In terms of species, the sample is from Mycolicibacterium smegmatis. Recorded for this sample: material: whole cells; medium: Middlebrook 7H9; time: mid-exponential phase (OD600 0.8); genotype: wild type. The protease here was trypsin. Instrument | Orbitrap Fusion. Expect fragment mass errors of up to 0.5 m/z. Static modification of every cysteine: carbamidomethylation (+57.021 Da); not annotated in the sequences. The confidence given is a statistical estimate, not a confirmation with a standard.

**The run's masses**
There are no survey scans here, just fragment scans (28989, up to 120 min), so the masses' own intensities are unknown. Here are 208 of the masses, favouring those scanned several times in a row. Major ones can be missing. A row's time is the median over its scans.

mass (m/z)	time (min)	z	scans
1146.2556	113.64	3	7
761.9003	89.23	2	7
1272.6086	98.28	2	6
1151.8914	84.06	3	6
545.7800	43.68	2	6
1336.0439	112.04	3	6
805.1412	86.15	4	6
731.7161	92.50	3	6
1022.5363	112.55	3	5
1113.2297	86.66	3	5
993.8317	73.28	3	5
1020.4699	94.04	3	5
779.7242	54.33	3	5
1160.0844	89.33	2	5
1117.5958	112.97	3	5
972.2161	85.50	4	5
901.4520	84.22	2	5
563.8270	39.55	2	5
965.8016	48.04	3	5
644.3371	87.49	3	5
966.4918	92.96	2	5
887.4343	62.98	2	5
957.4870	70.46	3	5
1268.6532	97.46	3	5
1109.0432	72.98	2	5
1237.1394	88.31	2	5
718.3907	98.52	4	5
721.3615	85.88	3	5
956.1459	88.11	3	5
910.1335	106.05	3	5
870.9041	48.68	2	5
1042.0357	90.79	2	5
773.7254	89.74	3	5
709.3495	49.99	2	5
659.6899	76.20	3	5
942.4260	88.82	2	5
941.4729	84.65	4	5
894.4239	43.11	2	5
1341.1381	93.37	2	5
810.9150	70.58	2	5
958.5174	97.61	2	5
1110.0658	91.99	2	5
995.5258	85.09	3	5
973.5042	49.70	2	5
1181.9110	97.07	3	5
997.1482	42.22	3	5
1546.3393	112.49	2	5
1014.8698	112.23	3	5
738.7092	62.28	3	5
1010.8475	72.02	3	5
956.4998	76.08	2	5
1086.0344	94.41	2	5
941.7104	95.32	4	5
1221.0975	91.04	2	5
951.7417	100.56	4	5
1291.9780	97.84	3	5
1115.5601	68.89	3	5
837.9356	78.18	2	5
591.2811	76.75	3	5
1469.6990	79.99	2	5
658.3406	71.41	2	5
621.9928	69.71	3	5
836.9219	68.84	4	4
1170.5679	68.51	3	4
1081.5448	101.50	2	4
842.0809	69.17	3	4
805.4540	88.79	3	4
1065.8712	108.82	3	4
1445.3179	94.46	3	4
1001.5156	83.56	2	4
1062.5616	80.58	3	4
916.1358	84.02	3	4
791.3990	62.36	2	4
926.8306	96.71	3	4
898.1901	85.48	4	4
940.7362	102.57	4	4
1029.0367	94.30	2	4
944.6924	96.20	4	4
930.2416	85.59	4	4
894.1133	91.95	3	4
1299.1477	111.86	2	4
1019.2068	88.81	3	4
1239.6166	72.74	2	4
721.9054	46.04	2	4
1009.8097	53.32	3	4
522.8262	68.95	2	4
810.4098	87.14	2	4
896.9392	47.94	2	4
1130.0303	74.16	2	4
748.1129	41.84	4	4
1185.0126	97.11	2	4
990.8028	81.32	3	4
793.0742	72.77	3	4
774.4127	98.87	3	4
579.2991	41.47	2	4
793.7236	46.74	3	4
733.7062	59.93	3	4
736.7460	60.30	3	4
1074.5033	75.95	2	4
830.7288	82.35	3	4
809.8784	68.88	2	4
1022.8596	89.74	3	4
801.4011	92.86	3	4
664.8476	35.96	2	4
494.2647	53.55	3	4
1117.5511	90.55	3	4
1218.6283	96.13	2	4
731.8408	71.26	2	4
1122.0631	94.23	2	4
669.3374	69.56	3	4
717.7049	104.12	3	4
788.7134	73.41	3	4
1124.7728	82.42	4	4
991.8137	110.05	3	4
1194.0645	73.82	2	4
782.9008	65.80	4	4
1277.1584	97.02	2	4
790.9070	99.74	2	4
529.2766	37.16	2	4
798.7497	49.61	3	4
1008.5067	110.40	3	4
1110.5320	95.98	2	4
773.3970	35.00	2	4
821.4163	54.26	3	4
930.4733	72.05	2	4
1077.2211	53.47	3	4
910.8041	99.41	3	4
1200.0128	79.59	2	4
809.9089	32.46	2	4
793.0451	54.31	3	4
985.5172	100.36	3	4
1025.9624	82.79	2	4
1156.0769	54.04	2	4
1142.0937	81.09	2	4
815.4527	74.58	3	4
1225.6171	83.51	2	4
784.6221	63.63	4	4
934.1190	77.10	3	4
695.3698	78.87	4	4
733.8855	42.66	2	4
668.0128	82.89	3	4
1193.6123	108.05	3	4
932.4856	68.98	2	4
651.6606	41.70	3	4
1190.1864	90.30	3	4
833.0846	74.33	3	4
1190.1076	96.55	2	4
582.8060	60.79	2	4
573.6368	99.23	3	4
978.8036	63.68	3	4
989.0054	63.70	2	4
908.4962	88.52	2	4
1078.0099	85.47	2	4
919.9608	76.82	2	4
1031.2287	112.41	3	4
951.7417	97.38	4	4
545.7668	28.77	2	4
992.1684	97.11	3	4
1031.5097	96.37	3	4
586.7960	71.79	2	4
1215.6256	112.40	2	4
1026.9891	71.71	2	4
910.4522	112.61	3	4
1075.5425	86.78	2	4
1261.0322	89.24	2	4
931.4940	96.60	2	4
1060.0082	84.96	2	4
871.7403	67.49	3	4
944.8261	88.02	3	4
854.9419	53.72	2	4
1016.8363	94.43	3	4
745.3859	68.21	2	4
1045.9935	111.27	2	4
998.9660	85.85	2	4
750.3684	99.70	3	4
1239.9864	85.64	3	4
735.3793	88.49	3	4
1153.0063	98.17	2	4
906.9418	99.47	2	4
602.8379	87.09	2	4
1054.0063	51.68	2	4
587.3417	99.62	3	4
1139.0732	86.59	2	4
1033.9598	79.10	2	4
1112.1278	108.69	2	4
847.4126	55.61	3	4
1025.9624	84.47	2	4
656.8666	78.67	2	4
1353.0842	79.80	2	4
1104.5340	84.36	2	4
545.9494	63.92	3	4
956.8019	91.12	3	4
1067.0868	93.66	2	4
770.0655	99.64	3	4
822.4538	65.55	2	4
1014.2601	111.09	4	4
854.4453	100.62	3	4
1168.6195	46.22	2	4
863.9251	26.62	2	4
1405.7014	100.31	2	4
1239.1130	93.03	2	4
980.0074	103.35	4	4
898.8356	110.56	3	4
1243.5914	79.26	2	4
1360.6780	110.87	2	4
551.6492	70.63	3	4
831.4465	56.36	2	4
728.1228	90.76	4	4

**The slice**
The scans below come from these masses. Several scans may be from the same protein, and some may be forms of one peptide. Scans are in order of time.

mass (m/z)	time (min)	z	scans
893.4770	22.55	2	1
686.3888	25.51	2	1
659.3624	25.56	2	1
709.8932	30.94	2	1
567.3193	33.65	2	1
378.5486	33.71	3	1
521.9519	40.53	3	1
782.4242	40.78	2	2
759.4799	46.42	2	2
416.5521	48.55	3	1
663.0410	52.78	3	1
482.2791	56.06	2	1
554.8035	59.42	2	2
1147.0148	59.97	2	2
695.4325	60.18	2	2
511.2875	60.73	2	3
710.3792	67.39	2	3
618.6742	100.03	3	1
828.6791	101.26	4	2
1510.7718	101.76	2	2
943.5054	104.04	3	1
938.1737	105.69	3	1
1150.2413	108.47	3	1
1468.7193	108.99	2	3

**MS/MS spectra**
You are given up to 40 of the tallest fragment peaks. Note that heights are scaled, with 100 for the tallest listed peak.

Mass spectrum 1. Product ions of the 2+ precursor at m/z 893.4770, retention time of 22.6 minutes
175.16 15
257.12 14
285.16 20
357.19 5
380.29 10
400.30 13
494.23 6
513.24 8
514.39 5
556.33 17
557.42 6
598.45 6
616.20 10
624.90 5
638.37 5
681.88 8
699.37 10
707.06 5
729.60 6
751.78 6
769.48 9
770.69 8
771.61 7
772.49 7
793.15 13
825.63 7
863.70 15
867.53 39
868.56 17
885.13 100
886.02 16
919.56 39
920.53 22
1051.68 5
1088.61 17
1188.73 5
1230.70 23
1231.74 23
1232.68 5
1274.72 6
Peak labels:
867.53 → b8+
919.56 → y8+
1230.70 → y11+
868.56 → b8+ isotope
556.33 → b5+
175.16 → y1+
400.30 → b4+
616.20 → y11++
598.45 → y5+
729.60 → y13++
557.42 → b5+ isotope
494.23 → y4-NH3+
1188.73 → b11+
707.06 → b13++
1051.68 → b10+
638.37 → b12++
357.19 → y3-NH3+
Candidates:
#1 LTNARPVDALHSHQAR (confidence 0.99)

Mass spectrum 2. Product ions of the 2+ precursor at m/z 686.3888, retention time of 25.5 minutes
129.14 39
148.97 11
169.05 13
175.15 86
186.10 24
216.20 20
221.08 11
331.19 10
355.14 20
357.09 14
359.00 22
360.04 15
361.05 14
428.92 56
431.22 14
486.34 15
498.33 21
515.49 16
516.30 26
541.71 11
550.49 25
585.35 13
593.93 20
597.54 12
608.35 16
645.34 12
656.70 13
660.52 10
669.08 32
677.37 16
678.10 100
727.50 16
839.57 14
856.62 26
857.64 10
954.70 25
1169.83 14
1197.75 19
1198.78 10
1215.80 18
Peak labels:
175.15 → y1+
428.92 → y7++
516.30 → b5+
856.62 → y7+
550.49 → y9++
186.10 → b2+
498.33 → b5-H2O+ or y4-NH3+
593.93 → y10++
1197.75 → b11+
677.37 → prec-H2O++
515.49 → y4+
727.50 → y6+
486.34 → y8++
839.57 → y7-NH3+ or b8-H2O+
169.05 → b2-NH3+
645.34 → b6+
1198.78 → b11+ isotope
857.64 → y7+ isotope
331.19 → y2+
Candidates:
#1 GQSKDELVALRR (confidence 0.99)

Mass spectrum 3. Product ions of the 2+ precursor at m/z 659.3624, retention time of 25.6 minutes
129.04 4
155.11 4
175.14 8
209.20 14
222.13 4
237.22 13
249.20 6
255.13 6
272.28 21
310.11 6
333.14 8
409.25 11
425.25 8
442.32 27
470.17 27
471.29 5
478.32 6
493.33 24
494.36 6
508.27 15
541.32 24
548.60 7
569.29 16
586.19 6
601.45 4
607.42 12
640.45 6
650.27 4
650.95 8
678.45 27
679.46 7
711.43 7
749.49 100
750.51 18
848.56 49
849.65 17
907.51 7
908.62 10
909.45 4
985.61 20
Peak labels:
749.49 → y7+
848.56 → y8+
678.45 → y6+
442.32 → a4+
470.17 → b4+
493.33 → y9++
541.32 → a5+
272.28 → y2+
985.61 → y9+
750.51 → y7+ isotope
849.65 → y8+ isotope
569.29 → b5+
508.27 → y4+
607.42 → y5+
409.25 → y3+
175.14 → y1+
333.14 → b3+
711.43 → b7+
679.46 → y6+ isotope
255.13 → y2-NH3+
640.45 → b6+
471.29 → b4+ isotope
Candidates:
#1 FGQHVAAVVHPR (confidence 0.99)

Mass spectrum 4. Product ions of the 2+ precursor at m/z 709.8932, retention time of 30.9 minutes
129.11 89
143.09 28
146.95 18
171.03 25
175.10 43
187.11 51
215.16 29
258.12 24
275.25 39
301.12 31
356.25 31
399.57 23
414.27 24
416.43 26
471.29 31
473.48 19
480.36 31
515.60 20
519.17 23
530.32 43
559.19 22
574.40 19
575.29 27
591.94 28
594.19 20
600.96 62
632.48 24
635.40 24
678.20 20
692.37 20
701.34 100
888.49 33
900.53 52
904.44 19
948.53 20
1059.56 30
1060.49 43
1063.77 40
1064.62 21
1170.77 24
Peak labels:
701.34 → prec-H2O++
129.11 → y1-H2O+
600.96 → y10++
900.53 → y8+
1063.77 → y9+
275.25 → y2+
356.25 → b3+
591.94 → y10-H2O++
632.48 → b5+
258.12 → y2-NH3+
414.27 → y4-NH3+
519.17 → b4+
559.19 → y5+
1064.62 → y9+ isotope
146.95 → y1+
Candidates:
#1 FAHYLIDQGVKK (confidence 0.99)

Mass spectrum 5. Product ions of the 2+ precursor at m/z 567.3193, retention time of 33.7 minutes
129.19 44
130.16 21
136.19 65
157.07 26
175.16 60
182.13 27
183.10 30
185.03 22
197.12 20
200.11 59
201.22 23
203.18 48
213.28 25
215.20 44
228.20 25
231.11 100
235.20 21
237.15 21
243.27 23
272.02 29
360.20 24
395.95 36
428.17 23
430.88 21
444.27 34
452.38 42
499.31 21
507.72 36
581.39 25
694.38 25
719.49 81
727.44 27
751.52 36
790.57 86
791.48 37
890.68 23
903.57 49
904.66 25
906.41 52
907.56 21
Peak labels:
231.11 → b2+
790.57 → y7+
719.49 → y6+
136.19 → imm. Y
175.16 → y1+
903.57 → y8+
203.18 → a2+
452.38 → y8++
791.48 → y7+ isotope
395.95 → y7++
157.07 → y1-H2O+
904.66 → y8+ isotope
360.20 → y6++
499.31 → y4+
Candidates:
#1 TEIAGYKVPR (confidence 0.99)

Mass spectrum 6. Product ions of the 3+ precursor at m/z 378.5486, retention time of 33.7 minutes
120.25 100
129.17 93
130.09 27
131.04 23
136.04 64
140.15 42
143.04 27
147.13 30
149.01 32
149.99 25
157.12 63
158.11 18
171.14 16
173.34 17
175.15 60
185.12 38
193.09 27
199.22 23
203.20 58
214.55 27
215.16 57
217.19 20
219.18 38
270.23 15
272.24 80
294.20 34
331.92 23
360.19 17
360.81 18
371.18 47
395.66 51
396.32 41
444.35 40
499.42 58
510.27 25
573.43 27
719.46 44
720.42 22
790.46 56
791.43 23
Same neutral mass as scan 5, in a different charge state and at about the same time. Recurring here: that scan's y1+, y4+, y6+, y6++, y7+ and y7++.
Peak labels:
272.24 → y2+
136.04 → imm. Y
157.12 → y1-H2O+
175.15 → y1+
203.20 → a2+
499.42 → y4+
790.46 → y7+
395.66 → y7++
371.18 → y3+
719.46 → y6+
331.92 → y5++
791.43 → y7+ isotope
720.42 → y6+ isotope
360.19 → y6++
Candidates:
#1 TEIAGYKVPR (confidence 0.99)

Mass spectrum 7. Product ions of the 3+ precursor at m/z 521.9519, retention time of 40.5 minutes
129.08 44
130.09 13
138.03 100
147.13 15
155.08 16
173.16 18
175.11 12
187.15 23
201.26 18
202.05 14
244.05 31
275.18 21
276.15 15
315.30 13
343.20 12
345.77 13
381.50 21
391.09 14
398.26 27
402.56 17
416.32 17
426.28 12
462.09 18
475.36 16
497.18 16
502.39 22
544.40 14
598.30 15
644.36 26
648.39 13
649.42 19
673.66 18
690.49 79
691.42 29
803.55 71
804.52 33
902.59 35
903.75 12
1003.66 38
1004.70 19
Peak labels:
138.03 → y2++
690.49 → y6+
803.55 → y7+
129.08 → y1-H2O+
1003.66 → y9+
902.59 → y8+
804.52 → y7+ isotope
691.42 → y6+ isotope
502.39 → y9++
381.50 → b8++
275.18 → y2+
1004.70 → y9+ isotope
673.66 → y13++
462.09 → b5+
402.56 → y7++
475.36 → y4+
147.13 → y1+
345.77 → y6++
903.75 → y8+ isotope
Candidates:
#1 AM[Oxidation]GADVTVLSQSLKK (confidence 0.99)

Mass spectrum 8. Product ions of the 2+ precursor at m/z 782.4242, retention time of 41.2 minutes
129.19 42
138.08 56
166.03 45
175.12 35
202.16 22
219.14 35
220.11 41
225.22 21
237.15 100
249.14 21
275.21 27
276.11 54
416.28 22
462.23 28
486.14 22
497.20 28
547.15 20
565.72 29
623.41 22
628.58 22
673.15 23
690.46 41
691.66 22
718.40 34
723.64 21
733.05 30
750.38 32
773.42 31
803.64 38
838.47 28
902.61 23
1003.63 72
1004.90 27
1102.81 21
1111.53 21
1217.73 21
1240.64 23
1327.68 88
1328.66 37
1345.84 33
Same neutral mass as scan 7, in a different charge state. Recurring here: that scan's b5+, y2+, y6+, y7+, y8+ and y9+.
Peak labels:
1003.63 → y9+
276.11 → b3+
129.19 → y1-H2O+
690.46 → y6+
803.64 → y7+
219.14 → b2+
1345.84 → y13+
773.42 → prec-H2O++
462.23 → b5+
275.21 → y2+
902.61 → y8+
691.66 → y6+ isotope
1217.73 → y11+
1102.81 → y10+
Candidates:
#1 AM[Oxidation]GADVTVLSQSLKK (confidence 0.99)

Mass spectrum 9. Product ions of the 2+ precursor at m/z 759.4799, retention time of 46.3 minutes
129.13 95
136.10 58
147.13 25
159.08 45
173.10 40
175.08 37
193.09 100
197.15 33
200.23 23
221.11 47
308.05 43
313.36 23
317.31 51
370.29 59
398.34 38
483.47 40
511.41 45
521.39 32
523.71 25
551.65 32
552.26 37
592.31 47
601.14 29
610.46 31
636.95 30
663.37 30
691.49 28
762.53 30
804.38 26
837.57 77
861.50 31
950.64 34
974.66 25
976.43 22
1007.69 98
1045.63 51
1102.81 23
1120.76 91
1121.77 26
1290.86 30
Peak labels:
1007.69 → y11+
129.13 → y1-H2O+
1120.76 → y12+
837.57 → y9+
317.31 → y3+
511.41 → b5+
483.47 → a5+ or b11++
398.34 → b4+
950.64 → y10+
610.46 → y6+
636.95 → b14++
1290.86 → y14+
1121.77 → y12+ isotope
147.13 → y1+
1102.81 → b12+
200.23 → a2+
Candidates:
#1 KVAVIGLGGLGHVAVK (confidence 0.99)

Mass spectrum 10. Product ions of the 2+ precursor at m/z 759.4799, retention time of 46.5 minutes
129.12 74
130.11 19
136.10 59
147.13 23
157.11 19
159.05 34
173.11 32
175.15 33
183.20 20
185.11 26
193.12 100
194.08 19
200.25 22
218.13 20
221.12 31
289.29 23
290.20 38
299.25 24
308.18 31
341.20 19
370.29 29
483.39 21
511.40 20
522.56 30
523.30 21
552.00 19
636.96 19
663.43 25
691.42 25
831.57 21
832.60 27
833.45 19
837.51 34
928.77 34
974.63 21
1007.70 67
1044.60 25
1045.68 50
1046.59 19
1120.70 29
Same precursor as scan 9 and at about the same time. The peaks in common include that scan's b5+, y1+, y9+, y11+ and y12+.
Peak labels:
129.12 → y1-H2O+
1007.70 → y11+
837.51 → y9+
1120.70 → y12+
370.29 → a4+
663.43 → b7-H2O+
299.25 → b3+
147.13 → y1+
200.25 → a2+
483.39 → a5+
511.40 → b5+
Candidates:
#1 KVAVIGLGGLGHVAVK (confidence 0.98)

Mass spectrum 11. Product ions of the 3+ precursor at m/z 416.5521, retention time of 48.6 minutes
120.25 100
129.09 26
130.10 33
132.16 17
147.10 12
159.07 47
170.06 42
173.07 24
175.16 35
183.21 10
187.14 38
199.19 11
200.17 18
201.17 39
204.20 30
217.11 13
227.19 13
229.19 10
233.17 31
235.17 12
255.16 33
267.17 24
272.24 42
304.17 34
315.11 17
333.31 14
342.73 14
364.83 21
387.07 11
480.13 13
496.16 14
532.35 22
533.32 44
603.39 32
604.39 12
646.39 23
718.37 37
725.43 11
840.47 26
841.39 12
Peak labels:
120.25 → imm. F
233.17 → a2+
129.09 → y1-H2O+
840.47 → y8+
173.07 → y3++
147.10 → y1+
841.39 → y8+ isotope
725.43 → y7+
229.19 → y2-NH3+
Candidates:
#1 IFFDDAGHVVK (confidence 0.90)

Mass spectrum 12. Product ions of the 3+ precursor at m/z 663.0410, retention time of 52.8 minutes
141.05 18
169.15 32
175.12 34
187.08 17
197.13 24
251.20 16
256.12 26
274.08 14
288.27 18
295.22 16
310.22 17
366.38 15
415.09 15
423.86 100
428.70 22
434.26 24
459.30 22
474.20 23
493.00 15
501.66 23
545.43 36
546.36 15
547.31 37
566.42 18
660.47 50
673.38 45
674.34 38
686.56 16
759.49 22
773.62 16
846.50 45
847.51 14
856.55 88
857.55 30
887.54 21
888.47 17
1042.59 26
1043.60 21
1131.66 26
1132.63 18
Peak labels:
423.86 → b7++
856.55 → y8+
660.47 → y6+
846.50 → b7+
547.31 → y5+
175.12 → y1+
857.55 → y8+ isotope
1042.59 → y10+
1131.66 → b10+
434.26 → y4+
501.66 → b9++
428.70 → y8++
759.49 → y7+
1043.60 → y10+ isotope
566.42 → b10++
1132.63 → b10+ isotope
366.38 → b6++
Candidates:
#1 HRIPLNDVGEPVLITTGR (confidence 0.99)

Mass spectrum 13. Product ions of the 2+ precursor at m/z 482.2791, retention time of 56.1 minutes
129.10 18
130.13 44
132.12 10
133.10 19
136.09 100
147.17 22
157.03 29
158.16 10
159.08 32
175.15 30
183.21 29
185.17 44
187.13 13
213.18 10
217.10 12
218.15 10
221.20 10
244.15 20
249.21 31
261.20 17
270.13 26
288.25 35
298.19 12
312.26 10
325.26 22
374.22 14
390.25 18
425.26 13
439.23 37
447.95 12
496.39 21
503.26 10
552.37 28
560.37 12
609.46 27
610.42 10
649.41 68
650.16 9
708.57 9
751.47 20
Peak labels:
185.17 → a2+
147.17 → y1+
751.47 → y7+
244.15 → y3-NH3+
129.10 → y1-H2O+
261.20 → y3+
374.22 → y4+
187.13 → y2-NH3+
213.18 → b2+
503.26 → y5+
Candidates:
#1 LVTFELGGK (confidence 0.99)

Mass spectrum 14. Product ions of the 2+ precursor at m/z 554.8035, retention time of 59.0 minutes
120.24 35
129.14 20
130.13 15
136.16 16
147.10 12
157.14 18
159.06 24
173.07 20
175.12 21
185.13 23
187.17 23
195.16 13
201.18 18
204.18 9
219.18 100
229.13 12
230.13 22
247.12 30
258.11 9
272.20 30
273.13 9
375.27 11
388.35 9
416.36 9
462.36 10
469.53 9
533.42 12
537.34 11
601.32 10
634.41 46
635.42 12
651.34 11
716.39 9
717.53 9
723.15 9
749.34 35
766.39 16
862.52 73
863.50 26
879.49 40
Peak labels:
219.18 → a2+
862.52 → y8+
634.41 → y6+
749.34 → y7+
247.12 → b2+
863.50 → y8+ isotope
635.42 → y6+ isotope
229.13 → b2-H2O+
533.42 → y5+
375.27 → y3+
462.36 → y4+
716.39 → b7-H2O+
Candidates:
#1 FVIDTASLRS (confidence 0.99)

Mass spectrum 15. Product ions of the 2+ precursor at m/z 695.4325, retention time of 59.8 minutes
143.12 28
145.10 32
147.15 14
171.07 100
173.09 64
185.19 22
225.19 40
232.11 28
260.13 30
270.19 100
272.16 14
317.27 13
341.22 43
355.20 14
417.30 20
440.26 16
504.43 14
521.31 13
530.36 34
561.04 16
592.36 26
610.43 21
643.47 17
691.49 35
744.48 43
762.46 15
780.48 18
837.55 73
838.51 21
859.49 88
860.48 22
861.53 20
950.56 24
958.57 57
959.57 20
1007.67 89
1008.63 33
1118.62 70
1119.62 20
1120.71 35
Relative to scan 9, this peptide measures about 128.09 Da lighter. Recurring here: scan 9's y1+, y3+, y9+, y10+, y11+ and y12+. Moved by the same mass: scan 9's b4+ to 270.19 (b3+ here).
Peak labels:
171.07 → b2+
270.19 → b3+
1007.67 → y11+
837.55 → y9+
1120.71 → y12+
1008.63 → y11+ isotope
143.12 → a2+
592.36 → y6-H2O+ or b7-H2O+
950.56 → y10+
610.43 → y6+ or b7+
838.51 → y9+ isotope
780.48 → y8+ or b9+
440.26 → b5+
561.04 → y12++
762.46 → b9-H2O+ or y8-H2O+
504.43 → y11++
147.15 → y1+
317.27 → y3+
Candidates:
#1 VAVIGLGGLGHVAVK (confidence 0.99)

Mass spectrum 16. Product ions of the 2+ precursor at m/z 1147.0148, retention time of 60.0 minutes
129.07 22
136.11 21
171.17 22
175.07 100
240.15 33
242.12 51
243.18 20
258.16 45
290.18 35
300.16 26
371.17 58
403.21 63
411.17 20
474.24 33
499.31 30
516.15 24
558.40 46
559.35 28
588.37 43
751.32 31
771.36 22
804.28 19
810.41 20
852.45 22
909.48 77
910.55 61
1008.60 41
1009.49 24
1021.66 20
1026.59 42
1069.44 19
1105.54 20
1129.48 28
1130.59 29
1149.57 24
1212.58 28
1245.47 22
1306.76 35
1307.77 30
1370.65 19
Peak labels:
175.07 → y1+
909.48 → y8+
403.21 → y3+
371.17 → b4+
242.12 → b3+
588.37 → y5+
1026.59 → y18++
1008.60 → y9+
290.18 → y2+
474.24 → y4+
751.32 → y6+
499.31 → b5+
1212.58 → y11+
1009.49 → y9+ isotope
129.07 → b2+
852.45 → y7+
136.11 → imm. Y
804.28 → b7-H2O+
1370.65 → y13+
Candidates:
#1 AGLEQYCTGTGM[Oxidation]VGTYNAIDR (confidence 0.99)

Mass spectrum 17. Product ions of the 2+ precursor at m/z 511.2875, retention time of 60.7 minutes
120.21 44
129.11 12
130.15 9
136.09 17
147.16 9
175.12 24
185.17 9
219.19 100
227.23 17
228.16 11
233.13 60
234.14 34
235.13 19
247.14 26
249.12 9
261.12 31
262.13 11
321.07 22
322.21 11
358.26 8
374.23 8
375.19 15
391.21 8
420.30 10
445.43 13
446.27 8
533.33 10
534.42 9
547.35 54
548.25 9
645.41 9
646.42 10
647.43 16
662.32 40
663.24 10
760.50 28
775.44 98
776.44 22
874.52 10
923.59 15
Compared with scan 14, the neutral mass is about 87.03 Da lighter. Recurring here: scan 14's b2+. Moved by the same mass: that scan's y4+ to 375.19 (y3+ here), y5+ to 446.27 (y4+ here), y6+ to 547.35 (y5+ here), y7+ to 662.32 (y6+ here), y8+ to 775.44 (y7+ here).
Peak labels:
219.19 → a2+
775.44 → y7+
547.35 → y5+
662.32 → y6+
247.14 → b2+
175.12 → y1+
776.44 → y7+ isotope
647.43 → b6+
375.19 → y3+
663.24 → y6+ isotope
874.52 → y8+
548.25 → y5+ isotope
446.27 → y4+
358.26 → y3-NH3+
Candidates:
#1 FVIDTASLR (confidence 0.99)

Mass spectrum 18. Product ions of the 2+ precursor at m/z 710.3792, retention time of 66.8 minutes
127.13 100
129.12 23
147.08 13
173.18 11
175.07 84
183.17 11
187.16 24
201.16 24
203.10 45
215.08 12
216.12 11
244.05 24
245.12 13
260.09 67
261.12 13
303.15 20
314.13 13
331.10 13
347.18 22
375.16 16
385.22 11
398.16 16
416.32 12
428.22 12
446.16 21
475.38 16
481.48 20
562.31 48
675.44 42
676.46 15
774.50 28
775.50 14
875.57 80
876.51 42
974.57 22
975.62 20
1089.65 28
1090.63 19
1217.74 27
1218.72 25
Peak labels:
175.07 → a2+
875.57 → y8+
260.09 → b3+
562.31 → y5+
203.10 → b2+
675.44 → y6+
876.51 → y8+ isotope
774.50 → y7+
1089.65 → y10+
1217.74 → y12+
1218.72 → y12+ isotope
129.12 → y1-H2O+
347.18 → y3+
974.57 → y9+
446.16 → b5+
303.15 → a4+
1090.63 → y10+ isotope
475.38 → y4+
676.46 → y6+ isotope
775.50 → y7+ isotope
331.10 → b4+
147.08 → y1+
314.13 → b4-NH3+
428.22 → b5-H2O+
Candidates:
#1 AMGADVTVLSQSLK (confidence 0.98)

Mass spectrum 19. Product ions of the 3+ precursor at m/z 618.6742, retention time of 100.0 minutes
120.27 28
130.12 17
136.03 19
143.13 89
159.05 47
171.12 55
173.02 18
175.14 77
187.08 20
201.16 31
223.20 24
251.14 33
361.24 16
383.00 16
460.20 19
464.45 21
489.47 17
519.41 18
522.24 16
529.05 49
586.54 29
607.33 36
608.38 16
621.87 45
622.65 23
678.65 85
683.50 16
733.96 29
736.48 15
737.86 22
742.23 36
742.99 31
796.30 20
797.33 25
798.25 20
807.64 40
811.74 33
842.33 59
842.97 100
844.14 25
Peak labels:
143.13 → a2+
678.65 → y12++
175.14 → y1+
842.33 → y15++
171.12 → b2+
529.05 → y9++
621.87 → y11++
742.23 → y13++
586.54 → y10++
464.45 → y8++ or b9++
683.50 → b7+
Candidates:
#1 AVAEQLADEAAELVLRR (confidence 0.99)

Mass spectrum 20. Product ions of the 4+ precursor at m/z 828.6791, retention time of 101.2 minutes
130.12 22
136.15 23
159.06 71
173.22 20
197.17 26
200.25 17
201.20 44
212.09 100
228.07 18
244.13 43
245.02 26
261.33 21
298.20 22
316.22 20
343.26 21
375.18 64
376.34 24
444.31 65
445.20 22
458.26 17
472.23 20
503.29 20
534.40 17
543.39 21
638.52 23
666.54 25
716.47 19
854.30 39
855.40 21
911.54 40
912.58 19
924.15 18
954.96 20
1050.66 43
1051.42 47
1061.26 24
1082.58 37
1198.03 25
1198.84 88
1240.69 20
Peak labels:
159.06 → imm. W
444.31 → b4+
201.20 → b2+
1050.66 → y20++
911.54 → y8+
136.15 → imm. Y
638.52 → y5+
445.20 → b4+ isotope
130.12 → y1-NH3+
543.39 → b5+
173.22 → a2+
1240.69 → y11+
912.58 → y8+ isotope
924.15 → y26+++
Candidates:
#1 AEWGVPNYPVVPGHEIAGVVTEVGSEVTKYK (confidence 0.90)

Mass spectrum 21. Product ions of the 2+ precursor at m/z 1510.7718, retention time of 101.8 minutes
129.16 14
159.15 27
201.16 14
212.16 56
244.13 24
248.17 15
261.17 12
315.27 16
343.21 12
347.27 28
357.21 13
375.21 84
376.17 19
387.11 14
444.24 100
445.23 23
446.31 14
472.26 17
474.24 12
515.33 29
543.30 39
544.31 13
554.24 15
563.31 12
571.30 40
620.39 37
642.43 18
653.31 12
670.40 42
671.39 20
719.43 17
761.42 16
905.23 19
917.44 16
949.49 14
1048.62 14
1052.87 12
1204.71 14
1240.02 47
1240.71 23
Compared with scan 20, the neutral mass is about 291.16 Da lighter. The peaks in common include that scan's b2+, b4+ and b5+. Moved by the same mass, divided by the ion's charge: scan 20's y5+ to 347.27 (y3+ here), y8+ to 620.39 (y6+ here), y11+ to 949.49 (y9+ here), y20++ to 905.23 (y18++ here).
Peak labels:
444.24 → b4+
1240.02 → y24++
543.30 → b5+
620.39 → y6+
515.33 → a5+
347.27 → y3+
159.15 → imm. W
445.23 → b4+ isotope
905.23 → y18++
719.43 → y7+
917.44 → b8+
248.17 → y2+
201.16 → b2+
129.16 → y1-H2O+
1048.62 → y10+
949.49 → y9+
387.11 → b3+
1204.71 → y12+
544.31 → b5+ isotope
563.31 → y5+
1052.87 → y21++
Candidates:
#1 AEWGVPNYPVVPGHEIAGVVTEVGSEVTK (confidence 0.99)

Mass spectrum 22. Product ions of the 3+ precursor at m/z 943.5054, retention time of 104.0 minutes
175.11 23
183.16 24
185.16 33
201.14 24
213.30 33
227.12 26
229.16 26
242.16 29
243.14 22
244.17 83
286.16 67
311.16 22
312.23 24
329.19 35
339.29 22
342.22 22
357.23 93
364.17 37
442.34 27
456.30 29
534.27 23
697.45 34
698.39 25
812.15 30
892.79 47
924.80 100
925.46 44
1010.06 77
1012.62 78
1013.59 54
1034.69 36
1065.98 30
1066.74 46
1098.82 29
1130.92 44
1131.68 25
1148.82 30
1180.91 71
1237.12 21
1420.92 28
Peak labels:
924.80 → y16++
357.23 → b4+
244.17 → y4++
1012.62 → y9+
286.16 → b3+
1013.59 → y9+ isotope
1130.92 → y20++
697.45 → y6+
1065.98 → y19++
442.34 → a5+
229.16 → b2+
201.14 → a2+
175.11 → y1+
339.29 → b4-H2O+
1237.12 → y22++
Candidates:
#1 LDGALVELGLPEHPM[Oxidation]EVPAFPLLAQR (confidence 0.90)

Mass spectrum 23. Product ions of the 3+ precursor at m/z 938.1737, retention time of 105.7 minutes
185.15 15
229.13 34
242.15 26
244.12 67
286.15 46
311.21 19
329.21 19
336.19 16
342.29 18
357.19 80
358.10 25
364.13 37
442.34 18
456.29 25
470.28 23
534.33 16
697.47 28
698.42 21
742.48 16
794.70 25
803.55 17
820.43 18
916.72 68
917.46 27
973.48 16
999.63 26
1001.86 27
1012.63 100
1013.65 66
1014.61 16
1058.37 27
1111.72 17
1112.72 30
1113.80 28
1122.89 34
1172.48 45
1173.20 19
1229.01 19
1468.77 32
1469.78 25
Relative to scan 22, the neutral mass is about 16.00 Da lighter. Shared peaks include scan 22's b2+, b3+, b4+, y4++, y6+ and y9+. Moved by the same mass, divided by the ion's charge: that scan's y16++ to 916.72, y20++ to 1122.89, y22++ to 1229.01.
Peak labels:
1012.63 → y9+
357.19 → b4+
916.72 → y16++
244.12 → y4++
1013.65 → y9+ isotope
286.15 → b3+
1172.48 → y21++
1122.89 → y20++
229.13 → b2+
1468.77 → y13+
697.47 → y6+
1058.37 → y19++ or b20++
1001.86 → y18++
1469.78 → y13+ isotope
358.10 → b4+ isotope
470.28 → b5+
329.21 → a4+
1229.01 → y22++
442.34 → a5+
803.55 → y14++
1111.72 → y10+
973.48 → y17++
Candidates:
#1 LDGALVELGLPEHPMEVPAFPLLAQR (confidence 0.99)

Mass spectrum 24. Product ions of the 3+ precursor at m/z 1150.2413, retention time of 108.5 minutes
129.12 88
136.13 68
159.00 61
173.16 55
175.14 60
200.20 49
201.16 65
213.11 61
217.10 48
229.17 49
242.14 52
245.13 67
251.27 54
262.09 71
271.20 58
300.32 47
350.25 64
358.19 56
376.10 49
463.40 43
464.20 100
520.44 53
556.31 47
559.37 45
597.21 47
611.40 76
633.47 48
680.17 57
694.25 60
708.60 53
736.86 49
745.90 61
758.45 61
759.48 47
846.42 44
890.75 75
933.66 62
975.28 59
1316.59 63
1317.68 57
Peak labels:
464.20 → y4+
129.12 → y1-H2O+
611.40 → y5+
262.09 → y2+
136.13 → imm. Y
350.25 → b3+
1316.59 → y11+
933.66 → b10+
758.45 → y6+
975.28 → b20++
1317.68 → y11+ isotope
251.27 → b2+
520.44 → b5+
633.47 → b6+
463.40 → b4+
Candidates:
#1 IHVIGIGAGDPDYVTAQAVAALNDTEVFFAMDK (confidence 0.90)

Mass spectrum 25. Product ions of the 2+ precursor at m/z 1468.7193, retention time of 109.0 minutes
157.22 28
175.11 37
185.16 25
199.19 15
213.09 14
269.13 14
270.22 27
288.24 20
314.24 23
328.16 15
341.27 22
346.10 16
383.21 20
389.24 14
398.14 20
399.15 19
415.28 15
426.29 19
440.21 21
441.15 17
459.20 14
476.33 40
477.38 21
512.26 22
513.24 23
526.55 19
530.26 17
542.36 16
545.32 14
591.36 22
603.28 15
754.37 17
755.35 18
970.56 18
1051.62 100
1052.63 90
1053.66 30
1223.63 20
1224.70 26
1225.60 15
Peak labels:
1051.62 → y9+
476.33 → y4+
175.11 → y1+
157.22 → a2+
270.22 → y2-H2O+
185.16 → b2+
314.24 → b3+
513.24 → b5-NH3+
512.26 → b5-H2O+
591.36 → y5+
383.21 → b4-H2O+
288.24 → y2+
1223.63 → y11+
754.37 → y6+
530.26 → b5+
389.24 → y3+
459.20 → y4-NH3+
Candidates:
#1 AIESELGPDGVGAFLAWGDPSLYDSTLR (confidence 0.90)

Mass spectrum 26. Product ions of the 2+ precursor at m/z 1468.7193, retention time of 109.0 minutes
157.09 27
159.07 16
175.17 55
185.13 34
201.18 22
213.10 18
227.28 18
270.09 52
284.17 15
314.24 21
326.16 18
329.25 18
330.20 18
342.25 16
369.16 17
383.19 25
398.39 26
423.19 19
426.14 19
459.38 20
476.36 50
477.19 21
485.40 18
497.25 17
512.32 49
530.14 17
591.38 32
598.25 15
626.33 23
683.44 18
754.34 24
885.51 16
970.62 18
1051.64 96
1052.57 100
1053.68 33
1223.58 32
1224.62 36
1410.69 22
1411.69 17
Same precursor as scan 25 and at about the same time. The peaks in common include scan 25's b2+, b3+, y1+, y4+, y5+, y6+, y9+ and y11+.
Peak labels:
1051.64 → y9+
175.17 → y1+
476.36 → y4+
512.32 → b5-H2O+
185.13 → b2+
591.38 → y5+
1223.58 → y11+
157.09 → a2+ or y1-H2O+
383.19 → b4-H2O+
754.34 → y6+
626.33 → b6-NH3+
477.19 → y4+ isotope
314.24 → b3+
459.38 → y4-NH3+
159.07 → imm. W
Candidates:
#1 AIESELGPDGVGAFLAWGDPSLYDSTLR (confidence 0.90)

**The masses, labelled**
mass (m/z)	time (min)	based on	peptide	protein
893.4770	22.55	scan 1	LTNARPVDALHSHQAR	Transcriptional regulatory protein (A0R031)
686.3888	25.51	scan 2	GQSKDELVALRR	cobF
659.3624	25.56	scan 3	FGQHVAAVVHPR	fadD19
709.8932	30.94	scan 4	FAHYLIDQGVKK	fadD19
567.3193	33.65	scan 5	TEIAGYKVPR	fadD19
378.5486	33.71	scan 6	TEIAGYKVPR	fadD19
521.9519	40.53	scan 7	AM[Oxidation]GADVTVLSQSLKK	adhc1
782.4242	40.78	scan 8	AM[Oxidation]GADVTVLSQSLKK	adhc1
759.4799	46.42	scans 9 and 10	KVAVIGLGGLGHVAVK	adhc1
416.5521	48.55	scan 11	IFFDDAGHVVK	Transcriptional regulatory protein (A0R031)
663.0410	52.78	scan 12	HRIPLNDVGEPVLITTGR	cobF
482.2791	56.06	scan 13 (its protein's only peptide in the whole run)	LVTFELGGK	Aldehyde Dehydrogenase (I7GAI2) (rests on one peptide)
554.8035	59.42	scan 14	FVIDTASLRS	adhc1
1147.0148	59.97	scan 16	AGLEQYCTGTGM[Oxidation]VGTYNAIDR	adhc1
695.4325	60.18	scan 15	VAVIGLGGLGHVAVK	adhc1
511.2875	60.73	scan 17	FVIDTASLR	adhc1
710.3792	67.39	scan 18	AMGADVTVLSQSLK	adhc1
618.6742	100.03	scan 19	AVAEQLADEAAELVLRR	suhB
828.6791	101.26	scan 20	AEWGVPNYPVVPGHEIAGVVTEVGSEVTKYK	adhc1
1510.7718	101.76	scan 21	AEWGVPNYPVVPGHEIAGVVTEVGSEVTK	adhc1
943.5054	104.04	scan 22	LDGALVELGLPEHPM[Oxidation]EVPAFPLLAQR	adhc1
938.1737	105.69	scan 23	LDGALVELGLPEHPMEVPAFPLLAQR	adhc1
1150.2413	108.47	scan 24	IHVIGIGAGDPDYVTAQAVAALNDTEVFFAMDK	cobF
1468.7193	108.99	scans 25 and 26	AIESELGPDGVGAFLAWGDPSLYDSTLR	cobF

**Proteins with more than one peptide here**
- Scans 1 and 11: 2 peptides of Transcriptional regulatory protein (MSMEG_4242, A0R031). These scans cover residues 57-67 and 108-123 of its 134 residues.
- Scans 2, 12, 24, 25 and 26: 4 peptides of Precorrin-6A synthase (Deacetylating) (cobF, A0R3P7). These scans cover residues 4-48, 94-121 and 150-167 of its 246 residues.
- Scans 3, 4, 5 and 6: 3 peptides of Medium/long-chain-fatty-acid--CoA/3-oxocholest-4-en-26-oate--CoA ligase (fadD19, A0R4Q2). These scans cover residues 41-52, 472-483 and 499-508 of its 551 residues.
- Scans 7, 8, 9, 10, 14, 15, 16, 17, 18, 20, 21, 22 and 23: 10 peptides of NADP-dependent alcohol dehydrogenase C 1 (adhc1, P0CH36). These scans cover residues 50-80, 102-122, 178-193, 197-211, 261-286 and 340-349 of its 349 residues.